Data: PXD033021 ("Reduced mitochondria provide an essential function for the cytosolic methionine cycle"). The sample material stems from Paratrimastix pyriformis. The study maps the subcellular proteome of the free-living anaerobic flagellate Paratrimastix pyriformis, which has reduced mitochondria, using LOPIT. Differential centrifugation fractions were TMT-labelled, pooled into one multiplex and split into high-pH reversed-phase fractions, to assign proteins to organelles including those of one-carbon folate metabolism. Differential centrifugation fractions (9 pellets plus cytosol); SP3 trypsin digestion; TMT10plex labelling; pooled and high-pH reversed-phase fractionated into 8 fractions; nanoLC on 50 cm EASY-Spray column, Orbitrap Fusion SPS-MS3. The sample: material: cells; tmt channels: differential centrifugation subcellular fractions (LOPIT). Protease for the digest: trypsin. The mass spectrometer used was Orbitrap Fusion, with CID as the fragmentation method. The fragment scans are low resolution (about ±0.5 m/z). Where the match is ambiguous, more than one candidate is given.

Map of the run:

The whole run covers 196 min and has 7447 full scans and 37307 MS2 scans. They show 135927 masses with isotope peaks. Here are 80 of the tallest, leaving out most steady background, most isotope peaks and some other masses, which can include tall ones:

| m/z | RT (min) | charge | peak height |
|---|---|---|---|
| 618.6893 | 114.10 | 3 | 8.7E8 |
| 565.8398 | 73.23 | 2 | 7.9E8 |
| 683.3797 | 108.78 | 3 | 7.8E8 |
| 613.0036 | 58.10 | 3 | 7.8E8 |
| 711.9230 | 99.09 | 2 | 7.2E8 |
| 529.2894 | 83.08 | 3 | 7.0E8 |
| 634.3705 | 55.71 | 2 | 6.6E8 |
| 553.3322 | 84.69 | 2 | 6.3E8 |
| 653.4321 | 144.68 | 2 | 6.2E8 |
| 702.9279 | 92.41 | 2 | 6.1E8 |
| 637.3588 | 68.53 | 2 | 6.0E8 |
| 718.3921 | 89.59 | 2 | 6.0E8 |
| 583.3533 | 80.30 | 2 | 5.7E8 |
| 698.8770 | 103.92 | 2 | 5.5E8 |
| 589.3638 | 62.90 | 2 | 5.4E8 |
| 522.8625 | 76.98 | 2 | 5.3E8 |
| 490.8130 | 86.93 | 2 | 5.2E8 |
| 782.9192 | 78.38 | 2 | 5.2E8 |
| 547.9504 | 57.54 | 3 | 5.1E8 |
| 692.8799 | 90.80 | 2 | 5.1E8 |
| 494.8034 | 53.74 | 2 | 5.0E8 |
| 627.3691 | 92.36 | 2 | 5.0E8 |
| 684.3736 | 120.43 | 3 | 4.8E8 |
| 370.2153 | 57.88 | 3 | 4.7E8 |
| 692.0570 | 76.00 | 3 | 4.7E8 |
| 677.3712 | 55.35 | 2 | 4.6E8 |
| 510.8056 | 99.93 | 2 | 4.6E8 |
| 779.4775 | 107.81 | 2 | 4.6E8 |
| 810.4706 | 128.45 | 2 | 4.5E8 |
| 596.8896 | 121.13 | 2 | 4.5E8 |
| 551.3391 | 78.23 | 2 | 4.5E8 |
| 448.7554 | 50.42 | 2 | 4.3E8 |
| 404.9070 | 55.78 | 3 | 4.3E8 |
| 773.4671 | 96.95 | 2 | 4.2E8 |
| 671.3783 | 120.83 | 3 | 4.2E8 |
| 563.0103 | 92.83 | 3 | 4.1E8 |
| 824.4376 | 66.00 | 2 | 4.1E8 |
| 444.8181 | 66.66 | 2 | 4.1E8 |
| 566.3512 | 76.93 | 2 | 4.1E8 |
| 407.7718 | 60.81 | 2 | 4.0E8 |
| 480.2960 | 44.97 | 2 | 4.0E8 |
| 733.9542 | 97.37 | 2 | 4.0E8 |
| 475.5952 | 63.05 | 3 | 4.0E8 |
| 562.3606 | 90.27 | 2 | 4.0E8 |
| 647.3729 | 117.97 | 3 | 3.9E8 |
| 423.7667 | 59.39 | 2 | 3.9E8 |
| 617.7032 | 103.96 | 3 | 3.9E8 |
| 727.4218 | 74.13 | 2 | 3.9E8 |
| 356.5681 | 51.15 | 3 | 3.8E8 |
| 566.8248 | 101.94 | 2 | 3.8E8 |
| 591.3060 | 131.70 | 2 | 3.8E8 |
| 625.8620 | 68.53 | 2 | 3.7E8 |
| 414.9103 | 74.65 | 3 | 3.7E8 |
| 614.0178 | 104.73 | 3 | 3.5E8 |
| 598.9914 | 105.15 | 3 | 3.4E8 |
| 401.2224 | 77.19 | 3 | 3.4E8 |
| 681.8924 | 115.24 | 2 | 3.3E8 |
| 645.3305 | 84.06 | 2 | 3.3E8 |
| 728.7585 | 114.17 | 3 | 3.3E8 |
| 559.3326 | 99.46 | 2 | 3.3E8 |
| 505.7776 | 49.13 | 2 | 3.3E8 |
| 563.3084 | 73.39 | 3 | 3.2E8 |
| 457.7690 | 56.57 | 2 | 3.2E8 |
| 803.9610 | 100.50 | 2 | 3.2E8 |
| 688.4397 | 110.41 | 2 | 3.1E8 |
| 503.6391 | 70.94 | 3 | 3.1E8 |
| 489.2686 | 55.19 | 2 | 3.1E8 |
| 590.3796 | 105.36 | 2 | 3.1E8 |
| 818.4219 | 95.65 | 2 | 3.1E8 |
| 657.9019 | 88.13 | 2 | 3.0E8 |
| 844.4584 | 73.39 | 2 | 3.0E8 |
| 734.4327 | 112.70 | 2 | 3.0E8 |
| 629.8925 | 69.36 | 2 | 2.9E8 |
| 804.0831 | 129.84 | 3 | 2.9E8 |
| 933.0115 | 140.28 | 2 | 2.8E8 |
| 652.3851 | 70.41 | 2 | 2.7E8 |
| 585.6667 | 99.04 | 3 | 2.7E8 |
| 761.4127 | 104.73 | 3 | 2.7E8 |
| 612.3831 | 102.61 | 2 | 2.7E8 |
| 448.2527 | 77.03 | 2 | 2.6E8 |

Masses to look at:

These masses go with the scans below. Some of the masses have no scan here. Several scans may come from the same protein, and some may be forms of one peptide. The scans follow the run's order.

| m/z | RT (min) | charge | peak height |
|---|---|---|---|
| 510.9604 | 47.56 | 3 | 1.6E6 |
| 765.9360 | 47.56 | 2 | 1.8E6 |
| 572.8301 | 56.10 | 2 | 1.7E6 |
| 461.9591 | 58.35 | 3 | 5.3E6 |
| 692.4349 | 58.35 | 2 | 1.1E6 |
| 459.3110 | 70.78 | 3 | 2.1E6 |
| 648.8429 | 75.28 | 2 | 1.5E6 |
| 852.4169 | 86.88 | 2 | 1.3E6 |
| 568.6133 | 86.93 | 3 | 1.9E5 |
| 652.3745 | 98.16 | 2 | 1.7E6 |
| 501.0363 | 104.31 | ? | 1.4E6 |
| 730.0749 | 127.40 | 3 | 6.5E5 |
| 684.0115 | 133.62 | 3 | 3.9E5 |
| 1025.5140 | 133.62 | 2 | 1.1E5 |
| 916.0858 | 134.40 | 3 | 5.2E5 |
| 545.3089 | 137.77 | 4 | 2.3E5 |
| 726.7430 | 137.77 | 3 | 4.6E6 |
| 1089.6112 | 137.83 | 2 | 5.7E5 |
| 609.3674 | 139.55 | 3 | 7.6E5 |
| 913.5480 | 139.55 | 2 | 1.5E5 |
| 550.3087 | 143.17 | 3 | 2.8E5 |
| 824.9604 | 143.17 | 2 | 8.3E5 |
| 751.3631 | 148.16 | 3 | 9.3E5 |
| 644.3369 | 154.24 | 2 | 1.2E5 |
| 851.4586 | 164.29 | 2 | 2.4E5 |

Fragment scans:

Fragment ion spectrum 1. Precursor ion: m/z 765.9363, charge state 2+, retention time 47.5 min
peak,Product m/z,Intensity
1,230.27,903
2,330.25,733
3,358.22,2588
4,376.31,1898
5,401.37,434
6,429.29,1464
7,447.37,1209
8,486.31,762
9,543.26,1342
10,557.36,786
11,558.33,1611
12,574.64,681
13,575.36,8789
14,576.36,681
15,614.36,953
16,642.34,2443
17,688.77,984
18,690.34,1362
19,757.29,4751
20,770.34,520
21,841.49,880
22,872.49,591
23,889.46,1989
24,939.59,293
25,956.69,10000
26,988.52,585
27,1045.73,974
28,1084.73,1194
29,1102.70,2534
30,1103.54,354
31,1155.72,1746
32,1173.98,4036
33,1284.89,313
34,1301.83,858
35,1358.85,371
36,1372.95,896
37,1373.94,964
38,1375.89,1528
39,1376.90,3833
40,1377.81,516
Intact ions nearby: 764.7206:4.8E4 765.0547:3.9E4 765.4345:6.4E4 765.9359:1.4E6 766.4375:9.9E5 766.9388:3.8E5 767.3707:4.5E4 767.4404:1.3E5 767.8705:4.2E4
Marked peaks: 376.31 -> y1 +K(+229.16) | 447.37 -> y2 +A | 575.36 -> y3 +Q | 690.34 -> y4 +D | 889.46 -> y6 +QA | 988.52 -> y7 +V | 1045.73 -> y8 +G | 1102.70 -> y9 +G | 1173.98 -> y10 +A | 358.22 -> b1 +(+229.16)-Q | 429.29 -> b2 +A | 486.31 -> b3 +G | 543.26 -> b4 +G | 642.34 -> b5 +V | 770.34 -> b6 +Q | 841.49 -> b7 +A | 956.69 -> b8 +D | 1084.73 -> b9 +Q | 557.36 -> y3-H2O | 558.33 -> y3-NH3 | 872.49 -> y6-NH3 | 939.59 -> b8-NH3 | 330.25 -> a1 | 401.37 -> a2 | 614.36 -> a5 | 1155.72 -> b10 or y10-H2O | 757.29 -> precursor-H2O^2 | 576.36 -> y3 isotope | 1103.54 -> y9 isotope
Likeliest peptide: (+229.16)-QAGGVQADQAK(+229.16), probability 0.99
Source protein: Large subunit ribosomal protein LP2 (PAPYR_6855, A0ABQ8UFR8)

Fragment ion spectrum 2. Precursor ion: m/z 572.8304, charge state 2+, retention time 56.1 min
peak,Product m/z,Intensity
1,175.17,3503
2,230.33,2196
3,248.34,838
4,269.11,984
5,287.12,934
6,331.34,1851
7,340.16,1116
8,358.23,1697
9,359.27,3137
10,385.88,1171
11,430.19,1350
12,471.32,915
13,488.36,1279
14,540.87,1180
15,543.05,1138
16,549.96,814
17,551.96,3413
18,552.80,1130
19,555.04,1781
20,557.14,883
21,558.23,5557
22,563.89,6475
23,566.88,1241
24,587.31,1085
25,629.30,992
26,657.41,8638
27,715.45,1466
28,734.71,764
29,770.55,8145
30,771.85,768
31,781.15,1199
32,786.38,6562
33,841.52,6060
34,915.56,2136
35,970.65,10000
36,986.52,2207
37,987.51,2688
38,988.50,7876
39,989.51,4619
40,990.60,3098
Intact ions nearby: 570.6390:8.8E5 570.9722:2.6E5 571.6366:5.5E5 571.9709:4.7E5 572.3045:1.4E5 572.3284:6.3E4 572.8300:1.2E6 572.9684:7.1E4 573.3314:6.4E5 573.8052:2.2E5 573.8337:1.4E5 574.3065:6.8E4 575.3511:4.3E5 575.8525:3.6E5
Marked peaks: 175.17 -> y1 +R | 488.36 -> y4 +LAE | 587.31 -> y5 +V | 715.45 -> y6 +Q | 786.38 -> y7 +A | 359.27 -> b1 +(+229.16)-E | 430.19 -> b2 +A | 558.23 -> b3 +Q | 657.41 -> b4 +V | 770.55 -> b5 +L | 841.52 -> b6 +A | 970.65 -> b7 +E | 287.12 -> y2-NH3 | 471.32 -> y4-NH3 | 331.34 -> a1 | 358.23 -> y3-NH3 or y6^2 | 563.89 -> precursor-H2O^2
Likeliest peptide: (+229.16)-EAQVLAER, probability 0.98
Source protein: Protein HGH1 homolog (PAPYR_6532, A0ABQ8UF01)

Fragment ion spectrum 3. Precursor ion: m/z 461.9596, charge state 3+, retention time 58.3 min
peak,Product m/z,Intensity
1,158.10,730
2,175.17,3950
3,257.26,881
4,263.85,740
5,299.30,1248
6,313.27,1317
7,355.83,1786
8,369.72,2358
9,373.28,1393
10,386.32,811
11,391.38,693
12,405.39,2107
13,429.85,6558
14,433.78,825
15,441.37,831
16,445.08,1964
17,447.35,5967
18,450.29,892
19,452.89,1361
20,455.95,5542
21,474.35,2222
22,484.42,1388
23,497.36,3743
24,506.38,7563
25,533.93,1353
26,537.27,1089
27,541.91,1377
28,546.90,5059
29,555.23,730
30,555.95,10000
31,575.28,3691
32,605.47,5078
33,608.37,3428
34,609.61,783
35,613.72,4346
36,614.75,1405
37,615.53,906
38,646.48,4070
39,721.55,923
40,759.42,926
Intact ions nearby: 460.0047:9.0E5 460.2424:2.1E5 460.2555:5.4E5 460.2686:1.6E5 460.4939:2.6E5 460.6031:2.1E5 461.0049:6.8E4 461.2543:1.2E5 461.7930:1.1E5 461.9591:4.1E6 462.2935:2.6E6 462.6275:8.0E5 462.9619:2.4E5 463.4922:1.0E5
Marked peaks: 175.17 -> y1 +R | 373.28 -> y3 +VV | 474.35 -> y4 +T | 575.28 -> y5 +T | 646.48 -> y6 +A | 759.42 -> y7 +L | 386.32 -> b1 +(+229.16)-R | 313.27 -> b4^2 +PAA | 369.72 -> b5^2 +L | 405.39 -> b6^2 +A | 506.38 -> b8^2 +TT | 555.95 -> b9^2 +V | 605.47 -> b10^2 +V | 158.10 -> y1-NH3 | 257.26 -> y2-NH3 | 608.37 -> b4-NH3 | 497.36 -> b8-H2O^2 | 546.90 -> b9-H2O^2
Likeliest peptide: (+229.16)-RPAALATTVVR, probability 0.99
Source protein: Ubiquitin-like domain-containing protein (PAPYR_9788, A0ABQ8U7K2)

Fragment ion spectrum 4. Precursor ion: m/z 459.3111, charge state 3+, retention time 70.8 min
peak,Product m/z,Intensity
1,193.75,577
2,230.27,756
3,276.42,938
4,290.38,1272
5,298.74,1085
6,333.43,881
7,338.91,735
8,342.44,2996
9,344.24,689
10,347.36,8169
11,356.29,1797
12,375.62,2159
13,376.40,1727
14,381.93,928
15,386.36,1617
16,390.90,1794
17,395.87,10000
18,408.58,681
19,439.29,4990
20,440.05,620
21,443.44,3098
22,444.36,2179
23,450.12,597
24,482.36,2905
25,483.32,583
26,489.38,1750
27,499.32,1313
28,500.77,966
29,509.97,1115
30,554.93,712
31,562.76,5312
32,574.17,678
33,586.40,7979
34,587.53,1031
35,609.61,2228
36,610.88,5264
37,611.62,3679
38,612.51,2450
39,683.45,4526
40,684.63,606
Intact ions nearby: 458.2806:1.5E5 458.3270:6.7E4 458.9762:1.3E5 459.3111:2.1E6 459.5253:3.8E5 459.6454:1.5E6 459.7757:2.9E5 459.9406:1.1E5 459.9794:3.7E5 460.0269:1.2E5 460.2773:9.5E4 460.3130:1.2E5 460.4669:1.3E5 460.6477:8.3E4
Marked peaks: 489.38 -> y2 +IK(+229.16) | 586.40 -> y3 +P | 683.45 -> y4 +P | 342.44 -> y4^2 | 390.90 -> y5^2 +P | 439.29 -> y6^2 +P | 386.36 -> b1 +(+229.16)-R | 193.75 -> b1^2 | 499.32 -> b2 +L | 298.74 -> b3^2 +P | 347.36 -> b4^2 +P | 395.87 -> b5^2 +P | 500.77 -> b7^2 +PI | 482.36 -> b2-NH3 | 483.32 -> b2-NH3 isotope | 587.53 -> y3 isotope | 684.63 -> y4 isotope
Likeliest peptide: (+229.16)-RLPPPPIK(+229.16), probability 0.99
Source protein: Ribosome biogenesis protein BOP1 (PAPYR_6258, A0ABQ8UIA5)

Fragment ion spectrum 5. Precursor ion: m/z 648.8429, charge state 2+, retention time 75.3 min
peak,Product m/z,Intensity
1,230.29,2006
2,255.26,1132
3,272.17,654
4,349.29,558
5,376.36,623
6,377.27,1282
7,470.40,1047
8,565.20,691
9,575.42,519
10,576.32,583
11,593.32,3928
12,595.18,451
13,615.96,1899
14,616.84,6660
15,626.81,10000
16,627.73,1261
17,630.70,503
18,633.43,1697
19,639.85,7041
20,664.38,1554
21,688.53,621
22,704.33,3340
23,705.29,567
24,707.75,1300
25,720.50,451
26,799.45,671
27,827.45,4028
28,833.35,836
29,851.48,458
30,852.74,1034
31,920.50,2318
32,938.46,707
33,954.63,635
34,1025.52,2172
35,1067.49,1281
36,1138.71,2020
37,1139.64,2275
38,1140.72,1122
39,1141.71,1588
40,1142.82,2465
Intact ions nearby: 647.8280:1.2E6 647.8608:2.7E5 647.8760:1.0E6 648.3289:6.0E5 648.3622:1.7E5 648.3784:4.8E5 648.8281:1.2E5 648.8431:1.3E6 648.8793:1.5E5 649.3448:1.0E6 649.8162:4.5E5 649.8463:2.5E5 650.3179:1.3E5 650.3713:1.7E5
Marked peaks: 272.17 -> y2 +PR | 470.40 -> y4 +PT | 633.43 -> y5 +Y | 704.33 -> y6 +A | 833.35 -> y7 +E | 920.50 -> y8 +S | 377.27 -> b1 +(+229.16)-F | 593.32 -> b3 +SE | 664.38 -> b4 +A | 827.45 -> b5 +Y | 1025.52 -> b7 +PT | 255.26 -> y2-NH3 | 575.42 -> b3-H2O | 576.32 -> b3-NH3 | 349.29 -> a1 | 565.20 -> a3 | 799.45 -> a5 | 639.85 -> precursor-H2O^2 | 705.29 -> y6 isotope
Likeliest peptide: (+229.16)-FSEAYPTPR, probability 0.99
Source protein: ATP-grasp domain-containing protein (PAPYR_3956, A0ABQ8UL09)

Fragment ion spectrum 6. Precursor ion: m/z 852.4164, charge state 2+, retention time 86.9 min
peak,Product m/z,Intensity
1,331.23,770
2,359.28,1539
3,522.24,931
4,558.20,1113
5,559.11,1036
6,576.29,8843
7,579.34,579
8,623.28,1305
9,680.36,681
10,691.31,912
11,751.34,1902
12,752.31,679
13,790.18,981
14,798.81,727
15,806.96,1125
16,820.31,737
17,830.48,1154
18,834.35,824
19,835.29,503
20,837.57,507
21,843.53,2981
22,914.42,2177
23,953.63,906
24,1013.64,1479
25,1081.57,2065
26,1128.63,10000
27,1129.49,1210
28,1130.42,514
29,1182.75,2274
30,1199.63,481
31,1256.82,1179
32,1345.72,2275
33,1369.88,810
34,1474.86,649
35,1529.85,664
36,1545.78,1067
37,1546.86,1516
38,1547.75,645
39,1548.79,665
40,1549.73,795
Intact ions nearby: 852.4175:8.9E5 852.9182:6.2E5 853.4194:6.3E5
Marked peaks: 576.29 -> y4 | 691.31 -> y5 +D | 790.18 -> y6 +V | 953.63 -> y7 +Y | 1081.57 -> y9 +GA | 1182.75 -> y10 +T | 1345.72 -> y11 +Y | 359.28 -> b1 +(+229.16)-E | 522.24 -> b2 +Y | 623.28 -> b3 +T | 680.36 -> b4 +G | 751.34 -> b5 +A | 914.42 -> b6 +Y | 1013.64 -> b7 +V | 1128.63 -> b8 +D | 1256.82 -> b9 +Q | 1369.88 -> b10 +L | 1529.85 -> b11 +C(+57.02) | 558.20 -> y4-H2O | 331.23 -> a1 | 843.53 -> precursor-H2O^2 | 752.31 -> b5 isotope | 1129.49 -> b8 isotope
Likeliest peptide: (+229.16)-EYTGAYVDQLC(+57.02)R, probability 0.99
Source protein: Ubiquitinyl hydrolase 1 (PAPYR_10523, A0ABQ8U5S1)

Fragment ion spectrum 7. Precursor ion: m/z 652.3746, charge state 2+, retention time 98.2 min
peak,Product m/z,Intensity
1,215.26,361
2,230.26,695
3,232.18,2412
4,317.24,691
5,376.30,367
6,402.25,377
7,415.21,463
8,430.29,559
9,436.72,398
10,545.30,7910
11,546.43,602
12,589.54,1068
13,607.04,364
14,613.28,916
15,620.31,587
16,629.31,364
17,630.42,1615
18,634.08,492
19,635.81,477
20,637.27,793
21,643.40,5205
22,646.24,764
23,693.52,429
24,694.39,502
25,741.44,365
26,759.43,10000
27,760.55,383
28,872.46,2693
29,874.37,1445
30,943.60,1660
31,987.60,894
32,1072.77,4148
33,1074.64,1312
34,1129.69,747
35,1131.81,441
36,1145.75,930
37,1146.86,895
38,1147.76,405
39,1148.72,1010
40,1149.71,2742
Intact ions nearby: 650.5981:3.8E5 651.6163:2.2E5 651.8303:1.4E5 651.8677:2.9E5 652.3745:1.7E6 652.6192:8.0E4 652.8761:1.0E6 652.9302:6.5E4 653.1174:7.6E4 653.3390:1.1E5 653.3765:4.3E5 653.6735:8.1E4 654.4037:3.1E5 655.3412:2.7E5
Marked peaks: 232.18 -> y2 +GR | 759.43 -> y7 | 874.37 -> y8 +D | 987.60 -> y9 +I | 317.24 -> b1 +(+229.16)-S | 430.29 -> b2 +I | 646.24 -> b4 +DT | 872.46 -> b6 +IL | 943.60 -> b7 +A | 1072.77 -> b8 +E | 1129.69 -> b9 +G | 215.26 -> y2-NH3 | 415.21 -> y4-NH3 | 629.31 -> b4-NH3 | 402.25 -> a2 | 545.30 -> y5 or b3 | 643.40 -> precursor-H2O^2 | 760.55 -> y7 isotope
Likeliest peptide: (+229.16)-SIDTILAEGR, probability 0.99
Source protein: Large subunit ribosomal protein LP2 (PAPYR_6855, A0ABQ8UFR8)

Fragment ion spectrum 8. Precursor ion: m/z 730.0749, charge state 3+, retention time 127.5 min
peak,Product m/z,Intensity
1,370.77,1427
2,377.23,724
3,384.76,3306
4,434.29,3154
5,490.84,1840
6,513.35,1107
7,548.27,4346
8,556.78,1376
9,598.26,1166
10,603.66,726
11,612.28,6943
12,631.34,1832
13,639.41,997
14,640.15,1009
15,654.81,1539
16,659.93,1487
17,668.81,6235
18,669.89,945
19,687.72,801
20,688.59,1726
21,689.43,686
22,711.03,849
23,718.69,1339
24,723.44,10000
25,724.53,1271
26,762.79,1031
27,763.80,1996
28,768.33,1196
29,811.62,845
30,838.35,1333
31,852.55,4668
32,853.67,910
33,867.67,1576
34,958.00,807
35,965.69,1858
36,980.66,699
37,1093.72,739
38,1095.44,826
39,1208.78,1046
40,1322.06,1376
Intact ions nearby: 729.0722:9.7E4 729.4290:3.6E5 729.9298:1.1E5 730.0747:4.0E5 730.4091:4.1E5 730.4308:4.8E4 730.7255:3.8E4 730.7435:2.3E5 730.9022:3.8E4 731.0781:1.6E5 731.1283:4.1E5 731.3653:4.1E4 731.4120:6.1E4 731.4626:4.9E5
Marked peaks: 513.35 -> y5 | 723.44 -> y7 +PL | 852.55 -> y8 +E | 965.69 -> y9 +L | 1093.72 -> y10 +Q | 1208.78 -> y11 +D | 711.03 -> y13^2 +VL | 631.34 -> b3 +(+229.16)-TWN | 768.33 -> b4 +H | 384.76 -> b4^2 | 867.67 -> b5 +V | 434.29 -> b5^2 | 980.66 -> b6 +L | 490.84 -> b6^2 | 1095.44 -> b7 +D | 548.27 -> b7^2 | 612.28 -> b8^2 +Q | 668.81 -> b9^2 +L | 838.35 -> b12^2 +EPL | 659.93 -> b9-H2O^2 | 724.53 -> y7 isotope | 853.67 -> y8 isotope
Likeliest peptide: (+229.16)-TWNHVLDQLEPLPAGLR, probability 0.99
Source protein: LicD/FKTN/FKRP nucleotidyltransferase domain-containing protein (PAPYR_8571, A0ABQ8UG19)

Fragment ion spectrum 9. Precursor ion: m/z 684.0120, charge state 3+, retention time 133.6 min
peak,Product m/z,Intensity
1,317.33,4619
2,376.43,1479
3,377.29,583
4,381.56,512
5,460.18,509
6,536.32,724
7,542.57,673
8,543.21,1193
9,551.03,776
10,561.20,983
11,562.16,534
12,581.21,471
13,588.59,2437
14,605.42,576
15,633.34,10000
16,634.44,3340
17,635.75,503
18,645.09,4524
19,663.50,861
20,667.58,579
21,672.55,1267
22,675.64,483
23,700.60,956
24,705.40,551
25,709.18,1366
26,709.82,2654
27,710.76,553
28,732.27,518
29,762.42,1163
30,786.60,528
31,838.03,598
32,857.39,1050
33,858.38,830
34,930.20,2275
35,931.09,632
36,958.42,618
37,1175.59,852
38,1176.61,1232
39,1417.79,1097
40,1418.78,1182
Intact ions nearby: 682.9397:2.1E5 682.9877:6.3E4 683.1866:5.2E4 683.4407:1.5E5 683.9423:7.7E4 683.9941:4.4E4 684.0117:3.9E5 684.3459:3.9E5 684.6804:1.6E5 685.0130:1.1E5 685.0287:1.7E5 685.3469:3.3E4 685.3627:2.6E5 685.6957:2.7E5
Marked peaks: 376.43 -> y1 +K(+229.16) | 536.32 -> y2 +C(+57.02) | 633.34 -> y3 +P | 317.33 -> y3^2 | 762.42 -> y4 +E | 377.29 -> b1 +(+229.16)-F | 857.39 -> b5 | 958.42 -> b6 +T | 1175.59 -> b8 +C(+57.02)G | 645.09 -> b9^2 +L | 1417.79 -> b10 +E | 709.82 -> b10^2 | 1176.61 -> y8-NH3 | 635.75 -> b9-H2O^2 | 700.60 -> b10-H2O^2 | 588.59 -> b8^2 or y8-H2O^2 | 634.44 -> y3 isotope | 1418.78 -> b10 isotope
Likeliest peptide: (+229.16)-FEFGFTC(+57.02)GLEPC(+57.02)K(+229.16), probability 0.99
Source protein: G domain-containing protein (PAPYR_7805, A0ABQ8UDL3)

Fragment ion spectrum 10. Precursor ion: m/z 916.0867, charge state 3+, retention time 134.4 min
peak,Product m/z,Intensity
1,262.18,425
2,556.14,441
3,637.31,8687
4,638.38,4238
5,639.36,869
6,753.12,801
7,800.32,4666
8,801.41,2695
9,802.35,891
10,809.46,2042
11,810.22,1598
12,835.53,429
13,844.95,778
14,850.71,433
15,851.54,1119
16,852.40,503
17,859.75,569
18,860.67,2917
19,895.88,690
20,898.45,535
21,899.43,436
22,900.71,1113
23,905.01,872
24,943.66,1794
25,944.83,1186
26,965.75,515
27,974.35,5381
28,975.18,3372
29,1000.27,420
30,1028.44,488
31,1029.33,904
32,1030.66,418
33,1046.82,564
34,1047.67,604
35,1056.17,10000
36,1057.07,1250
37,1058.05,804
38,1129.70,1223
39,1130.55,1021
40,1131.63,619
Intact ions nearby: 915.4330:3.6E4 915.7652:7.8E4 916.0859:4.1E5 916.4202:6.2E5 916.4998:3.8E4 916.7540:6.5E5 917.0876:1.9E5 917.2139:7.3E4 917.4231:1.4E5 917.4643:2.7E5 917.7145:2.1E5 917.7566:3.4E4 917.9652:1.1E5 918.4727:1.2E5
Marked peaks: 262.18 -> y2 +SR | 637.31 -> y5 +PYD | 943.66 -> b6 | 753.12 -> b11^2 | 974.35 -> b15^2 | 1000.27 -> y17-H2O^2 | 1046.82 -> b16-H2O^2 | 800.32 -> y6 or b12-H2O^2 | 809.46 -> y13^2 or b12^2 | 1129.70 -> y9 or b8 | 638.38 -> y5 isotope | 944.83 -> b6 isotope
Likeliest peptide: (+229.16)-YYSSNVGEEMDLTDLYPYDSR, probability 0.90
Source protein: Ribosome biogenesis protein BOP1 (PAPYR_6258, A0ABQ8UIA5)

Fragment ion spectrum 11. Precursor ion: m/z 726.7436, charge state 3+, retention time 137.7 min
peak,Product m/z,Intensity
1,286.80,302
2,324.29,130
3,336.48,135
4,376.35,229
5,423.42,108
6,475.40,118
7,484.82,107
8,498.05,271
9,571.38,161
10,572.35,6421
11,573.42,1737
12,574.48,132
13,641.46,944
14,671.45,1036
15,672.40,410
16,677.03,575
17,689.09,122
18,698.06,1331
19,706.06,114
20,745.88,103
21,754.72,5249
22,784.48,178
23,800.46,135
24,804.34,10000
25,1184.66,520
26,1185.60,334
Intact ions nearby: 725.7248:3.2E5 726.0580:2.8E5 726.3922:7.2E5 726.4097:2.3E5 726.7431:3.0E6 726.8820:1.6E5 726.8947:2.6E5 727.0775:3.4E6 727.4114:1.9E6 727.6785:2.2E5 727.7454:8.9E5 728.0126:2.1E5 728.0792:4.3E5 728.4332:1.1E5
Marked peaks: 376.35 -> y1 +K(+229.16) | 475.40 -> y2 +V | 572.35 -> y3 +P | 286.80 -> y3^2 | 671.45 -> y4 +V | 498.05 -> y7^2 +PLL | 1184.66 -> b8 | 641.46 -> b9^2 +P | 698.06 -> b10^2 +L | 754.72 -> b11^2 +L | 804.34 -> b12^2 +V | 573.42 -> y3 isotope | 672.40 -> y4 isotope | 1185.60 -> b8 isotope
Likeliest peptide: (+229.16)-VYTDMETDPLLVPVK(+229.16), probability 0.90
Source protein: Ribosome biogenesis protein BOP1 (PAPYR_6258, A0ABQ8UIA5)

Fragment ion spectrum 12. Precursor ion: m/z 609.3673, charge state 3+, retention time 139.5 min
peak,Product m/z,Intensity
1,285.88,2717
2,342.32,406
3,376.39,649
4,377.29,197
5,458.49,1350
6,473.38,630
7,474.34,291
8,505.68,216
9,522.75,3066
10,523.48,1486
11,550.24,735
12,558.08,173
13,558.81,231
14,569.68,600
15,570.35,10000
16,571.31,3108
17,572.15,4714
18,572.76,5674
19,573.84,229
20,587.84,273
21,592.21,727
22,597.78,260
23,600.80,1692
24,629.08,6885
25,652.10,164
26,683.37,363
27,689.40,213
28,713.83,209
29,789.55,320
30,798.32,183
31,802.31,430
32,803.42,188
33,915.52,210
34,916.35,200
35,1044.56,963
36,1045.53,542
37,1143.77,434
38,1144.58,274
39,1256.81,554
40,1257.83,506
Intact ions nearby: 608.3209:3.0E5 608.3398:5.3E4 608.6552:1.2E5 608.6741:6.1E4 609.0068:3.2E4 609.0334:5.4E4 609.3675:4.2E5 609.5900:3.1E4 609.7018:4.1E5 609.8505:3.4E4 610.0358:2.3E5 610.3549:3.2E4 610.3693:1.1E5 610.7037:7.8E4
Marked peaks: 376.39 -> y1 +K(+229.16) | 473.38 -> y2 +P | 570.35 -> y3 +P | 285.88 -> y3^2 | 683.37 -> y4 +L | 342.32 -> y4^2 | 569.68 -> y8^2 | 689.40 -> b4 | 802.31 -> b5 +L | 915.52 -> b6 +I | 458.49 -> b6^2 | 1044.56 -> b7 +E | 522.75 -> b7^2 | 1143.77 -> b8 +V | 572.76 -> b8^2 | 1256.81 -> b9 +L | 629.08 -> b9^2 | 377.29 -> y1 isotope | 571.31 -> y3 isotope | 803.42 -> b5 isotope | 1045.53 -> b7 isotope | 1144.58 -> b8 isotope | 1257.83 -> b9 isotope
Likeliest peptide: (+229.16)-LAC(+57.02)DLIEVLPPK(+229.16), probability 0.99
Source protein: Uncharacterized protein (PAPYR_3276, A0ABQ8UN88)

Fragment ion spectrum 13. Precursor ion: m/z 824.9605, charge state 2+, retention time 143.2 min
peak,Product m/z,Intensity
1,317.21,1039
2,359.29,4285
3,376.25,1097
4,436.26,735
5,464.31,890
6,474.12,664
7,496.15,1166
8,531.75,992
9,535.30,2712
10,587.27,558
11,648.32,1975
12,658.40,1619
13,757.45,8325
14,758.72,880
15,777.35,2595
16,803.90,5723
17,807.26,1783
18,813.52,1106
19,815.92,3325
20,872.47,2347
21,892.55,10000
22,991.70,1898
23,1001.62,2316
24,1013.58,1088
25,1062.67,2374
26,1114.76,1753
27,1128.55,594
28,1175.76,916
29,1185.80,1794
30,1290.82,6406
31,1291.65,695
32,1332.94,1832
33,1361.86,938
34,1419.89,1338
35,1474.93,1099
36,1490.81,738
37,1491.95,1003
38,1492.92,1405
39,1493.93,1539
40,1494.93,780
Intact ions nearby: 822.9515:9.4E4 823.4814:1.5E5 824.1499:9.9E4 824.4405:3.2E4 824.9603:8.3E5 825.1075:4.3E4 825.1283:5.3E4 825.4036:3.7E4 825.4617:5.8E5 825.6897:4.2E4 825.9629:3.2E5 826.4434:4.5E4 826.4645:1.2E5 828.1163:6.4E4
Marked peaks: 359.29 -> y3 +ALR | 474.12 -> y4 +D | 587.27 -> y5 +L | 658.40 -> y6 +A | 757.45 -> y7 +V | 872.47 -> y8 +D | 1001.62 -> y9 +E | 1114.76 -> y10 +L | 1185.80 -> y11 +A | 1332.94 -> y12 +F | 317.21 -> b1 +(+229.16)-S | 464.31 -> b2 +F | 535.30 -> b3 +A | 648.32 -> b4 +L | 777.35 -> b5 +E | 892.55 -> b6 +D | 991.70 -> b7 +V | 1062.67 -> b8 +A | 1175.76 -> b9 +L | 1290.82 -> b10 +D | 1361.86 -> b11 +A | 1474.93 -> b12 +L | 436.26 -> a2 | 815.92 -> precursor-H2O^2 | 1291.65 -> b10 isotope
Likeliest peptide: (+229.16)-SFALEDVALDALR, probability 0.99
Source protein: G domain-containing protein (PAPYR_7805, A0ABQ8UDL3)

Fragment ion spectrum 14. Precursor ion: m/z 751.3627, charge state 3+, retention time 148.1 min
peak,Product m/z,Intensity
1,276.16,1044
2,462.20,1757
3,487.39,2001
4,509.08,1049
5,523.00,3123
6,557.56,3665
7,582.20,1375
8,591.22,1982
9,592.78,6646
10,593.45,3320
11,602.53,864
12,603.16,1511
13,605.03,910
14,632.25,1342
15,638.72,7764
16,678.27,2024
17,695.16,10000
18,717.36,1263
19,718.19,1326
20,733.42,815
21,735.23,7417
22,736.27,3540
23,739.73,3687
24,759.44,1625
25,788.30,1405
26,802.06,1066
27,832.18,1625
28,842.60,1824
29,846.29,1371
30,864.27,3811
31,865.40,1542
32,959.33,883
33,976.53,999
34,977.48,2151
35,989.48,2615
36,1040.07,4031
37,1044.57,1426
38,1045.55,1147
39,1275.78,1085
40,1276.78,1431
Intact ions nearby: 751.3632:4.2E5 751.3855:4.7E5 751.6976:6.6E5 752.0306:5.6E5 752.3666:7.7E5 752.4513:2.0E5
Marked peaks: 276.16 -> y2 +TR | 462.20 -> y4 +DA | 591.22 -> y5 +E | 678.27 -> y6 +S | 735.23 -> y7 +G | 864.27 -> y8 +E | 977.48 -> y9 +I | 605.03 -> y11^2 +C(+57.02)A | 842.60 -> b6 | 1044.57 -> b8 +MA | 523.00 -> b8^2 | 603.16 -> b9^2 +C(+57.02) | 638.72 -> b10^2 +A | 695.16 -> b11^2 +I | 759.44 -> b12^2 +E | 788.30 -> b13^2 +G | 717.36 -> y7-H2O | 718.19 -> y7-NH3 | 846.29 -> y8-H2O | 487.39 -> b7^2 or a3 | 736.27 -> y7 isotope | 865.40 -> y8 isotope | 1045.55 -> b8 isotope
Likeliest peptide: (+229.16)-GLDVLDMAC(+57.02)AIEGSEDATR, probability 0.99
Source protein: Protein HGH1 homolog (PAPYR_6532, A0ABQ8UF01)

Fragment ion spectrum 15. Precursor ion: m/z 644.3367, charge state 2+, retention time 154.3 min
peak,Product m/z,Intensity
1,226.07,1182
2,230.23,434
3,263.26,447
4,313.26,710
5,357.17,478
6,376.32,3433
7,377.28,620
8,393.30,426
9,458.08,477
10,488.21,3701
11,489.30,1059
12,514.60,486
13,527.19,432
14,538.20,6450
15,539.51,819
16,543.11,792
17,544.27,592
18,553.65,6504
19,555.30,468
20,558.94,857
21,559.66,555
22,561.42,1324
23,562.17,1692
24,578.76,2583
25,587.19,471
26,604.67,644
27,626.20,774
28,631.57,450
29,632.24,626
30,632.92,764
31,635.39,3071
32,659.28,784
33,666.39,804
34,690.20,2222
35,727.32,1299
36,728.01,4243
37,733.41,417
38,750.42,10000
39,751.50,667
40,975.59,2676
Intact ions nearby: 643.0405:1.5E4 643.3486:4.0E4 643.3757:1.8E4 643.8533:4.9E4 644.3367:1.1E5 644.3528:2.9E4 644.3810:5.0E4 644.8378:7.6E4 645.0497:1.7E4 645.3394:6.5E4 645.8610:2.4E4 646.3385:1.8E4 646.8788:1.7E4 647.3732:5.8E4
Marked peaks: 313.26 -> y2 +MY | 538.20 -> y4 +PQ | 393.30 -> b1 +(+229.16)-Y | 750.42 -> b4 +PFL | 975.59 -> b6 +PQ | 635.39 -> precursor-H2O^2 | 751.50 -> b4 isotope
Likeliest peptide: (+229.16)-YPFLPQMY, probability 0.40; else none of these, probability 0.60
Source protein: Ribosome biogenesis protein BOP1 (PAPYR_6258, A0ABQ8UIA5), if the peptide is right

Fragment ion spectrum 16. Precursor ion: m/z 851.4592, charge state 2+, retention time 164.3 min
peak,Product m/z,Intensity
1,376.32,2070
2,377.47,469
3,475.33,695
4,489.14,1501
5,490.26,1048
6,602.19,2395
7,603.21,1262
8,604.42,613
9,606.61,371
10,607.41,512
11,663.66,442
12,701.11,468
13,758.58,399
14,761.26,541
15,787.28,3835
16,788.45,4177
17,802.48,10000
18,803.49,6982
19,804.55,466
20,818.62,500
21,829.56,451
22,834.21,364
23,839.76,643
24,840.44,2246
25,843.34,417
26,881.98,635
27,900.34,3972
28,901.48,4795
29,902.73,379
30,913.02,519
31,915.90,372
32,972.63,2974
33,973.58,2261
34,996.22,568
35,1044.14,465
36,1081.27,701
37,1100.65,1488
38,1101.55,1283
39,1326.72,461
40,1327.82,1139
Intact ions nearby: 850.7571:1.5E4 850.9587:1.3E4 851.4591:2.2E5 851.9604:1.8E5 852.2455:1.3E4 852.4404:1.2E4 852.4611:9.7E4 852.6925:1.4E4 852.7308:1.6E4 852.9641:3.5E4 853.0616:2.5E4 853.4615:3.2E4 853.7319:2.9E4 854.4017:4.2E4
Marked peaks: 376.32 -> y1 +K(+229.16) | 475.33 -> y2 +V | 604.42 -> y3 +E | 802.48 -> y5 +PT | 972.63 -> y7 +GL | 1100.65 -> y8 +Q | 607.41 -> y9^2 +I | 489.14 -> b3 +(+42.01)-MEW | 602.19 -> b4 +I | 787.28 -> b6 +QG | 900.34 -> b7 +L | 1326.72 -> b11 | 377.47 -> y1 isotope | 603.21 -> b4 isotope | 973.58 -> y7 isotope | 1101.55 -> y8 isotope
Likeliest peptide: (+42.01)-MEWIQGLPTEVK(+229.16), probability 0.99
Source protein: Uncharacterized protein (PAPYR_3084, A0ABQ8UNR6)

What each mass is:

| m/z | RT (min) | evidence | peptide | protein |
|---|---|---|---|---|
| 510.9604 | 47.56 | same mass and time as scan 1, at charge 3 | (+229.16)-QAGGVQADQAK(+229.16) | Large subunit ribosomal protein LP2 (A0ABQ8UFR8) |
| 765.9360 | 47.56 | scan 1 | (+229.16)-QAGGVQADQAK(+229.16) | Large subunit ribosomal protein LP2 (A0ABQ8UFR8) |
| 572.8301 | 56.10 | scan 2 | (+229.16)-EAQVLAER | Protein HGH1 homolog (A0ABQ8UF01) |
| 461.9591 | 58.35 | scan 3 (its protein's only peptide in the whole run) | (+229.16)-RPAALATTVVR | Ubiquitin-like domain-containing protein (A0ABQ8U7K2) (rests on one peptide) |
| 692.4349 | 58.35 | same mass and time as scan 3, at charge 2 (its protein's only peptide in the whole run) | (+229.16)-RPAALATTVVR | Ubiquitin-like domain-containing protein (A0ABQ8U7K2) (rests on one peptide) |
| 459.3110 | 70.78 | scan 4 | (+229.16)-RLPPPPIK(+229.16) | Ribosome biogenesis protein BOP1 (A0ABQ8UIA5) |
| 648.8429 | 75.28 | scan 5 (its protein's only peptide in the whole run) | (+229.16)-FSEAYPTPR | ATP-grasp domain-containing protein (A0ABQ8UL09) (rests on one peptide) |
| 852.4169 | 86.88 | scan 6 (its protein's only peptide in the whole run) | (+229.16)-EYTGAYVDQLC(+57.02)R | Ubiquitinyl hydrolase 1 (A0ABQ8U5S1) (rests on one peptide) |
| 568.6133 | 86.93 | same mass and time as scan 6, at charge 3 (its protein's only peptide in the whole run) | (+229.16)-EYTGAYVDQLC(+57.02)R | Ubiquitinyl hydrolase 1 (A0ABQ8U5S1) (rests on one peptide) |
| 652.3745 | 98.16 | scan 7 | (+229.16)-SIDTILAEGR | Large subunit ribosomal protein LP2 (A0ABQ8UFR8) |
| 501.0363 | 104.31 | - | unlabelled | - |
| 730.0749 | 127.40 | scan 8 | (+229.16)-TWNHVLDQLEPLPAGLR | LicD/FKTN/FKRP nucleotidyltransferase domain-containing protein (A0ABQ8UG19) |
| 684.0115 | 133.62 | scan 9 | (+229.16)-FEFGFTC(+57.02)GLEPC(+57.02)K(+229.16) | G domain-containing protein (A0ABQ8UDL3) |
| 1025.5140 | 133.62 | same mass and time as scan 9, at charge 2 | (+229.16)-FEFGFTC(+57.02)GLEPC(+57.02)K(+229.16) | G domain-containing protein (A0ABQ8UDL3) |
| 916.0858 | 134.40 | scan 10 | (+229.16)-YYSSNVGEEMDLTDLYPYDSR | Ribosome biogenesis protein BOP1 (A0ABQ8UIA5) |
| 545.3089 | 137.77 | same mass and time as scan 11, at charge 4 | (+229.16)-VYTDMETDPLLVPVK(+229.16) | Ribosome biogenesis protein BOP1 (A0ABQ8UIA5) |
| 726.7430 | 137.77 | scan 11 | (+229.16)-VYTDMETDPLLVPVK(+229.16) | Ribosome biogenesis protein BOP1 (A0ABQ8UIA5) |
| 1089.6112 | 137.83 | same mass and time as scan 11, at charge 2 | (+229.16)-VYTDMETDPLLVPVK(+229.16) | Ribosome biogenesis protein BOP1 (A0ABQ8UIA5) |
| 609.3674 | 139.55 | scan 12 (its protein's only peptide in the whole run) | (+229.16)-LAC(+57.02)DLIEVLPPK(+229.16) | Uncharacterized protein (A0ABQ8UN88) (rests on one peptide) |
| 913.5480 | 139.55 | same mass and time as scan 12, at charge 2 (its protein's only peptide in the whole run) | (+229.16)-LAC(+57.02)DLIEVLPPK(+229.16) | Uncharacterized protein (A0ABQ8UN88) (rests on one peptide) |
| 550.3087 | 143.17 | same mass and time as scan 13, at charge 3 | (+229.16)-SFALEDVALDALR | G domain-containing protein (A0ABQ8UDL3) |
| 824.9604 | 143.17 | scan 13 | (+229.16)-SFALEDVALDALR | G domain-containing protein (A0ABQ8UDL3) |
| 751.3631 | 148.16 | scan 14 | (+229.16)-GLDVLDMAC(+57.02)AIEGSEDATR | Protein HGH1 homolog (A0ABQ8UF01) |
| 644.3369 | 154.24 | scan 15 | (+229.16)-YPFLPQMY (only a guess) | Ribosome biogenesis protein BOP1 (A0ABQ8UIA5), if the peptide is right |
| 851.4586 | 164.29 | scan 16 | (+42.01)-MEWIQGLPTEVK(+229.16) | Uncharacterized protein (A0ABQ8UNR6) |

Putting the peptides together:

- Scans 1 and 7: 2 peptides of Large subunit ribosomal protein LP2 (PAPYR_6855, A0ABQ8UFR8). These scans cover residues 101-111 and 123-132 of its 185 residues.
- Scans 2 and 14: 2 peptides of Protein HGH1 homolog (PAPYR_6532, A0ABQ8UF01). These scans cover residues 103-129 of its 183 residues.
- Scans 4, 10 and 11: 3 peptides of Ribosome biogenesis protein BOP1 (PAPYR_6258, A0ABQ8UIA5). These scans cover residues 50-70, 134-141 and 526-540 of its 606 residues. Scan 15 may belong here too.
- Scans 9 and 13: 2 peptides of G domain-containing protein (PAPYR_7805, A0ABQ8UDL3). These scans cover residues 148-160 and 412-424 of its 439 residues.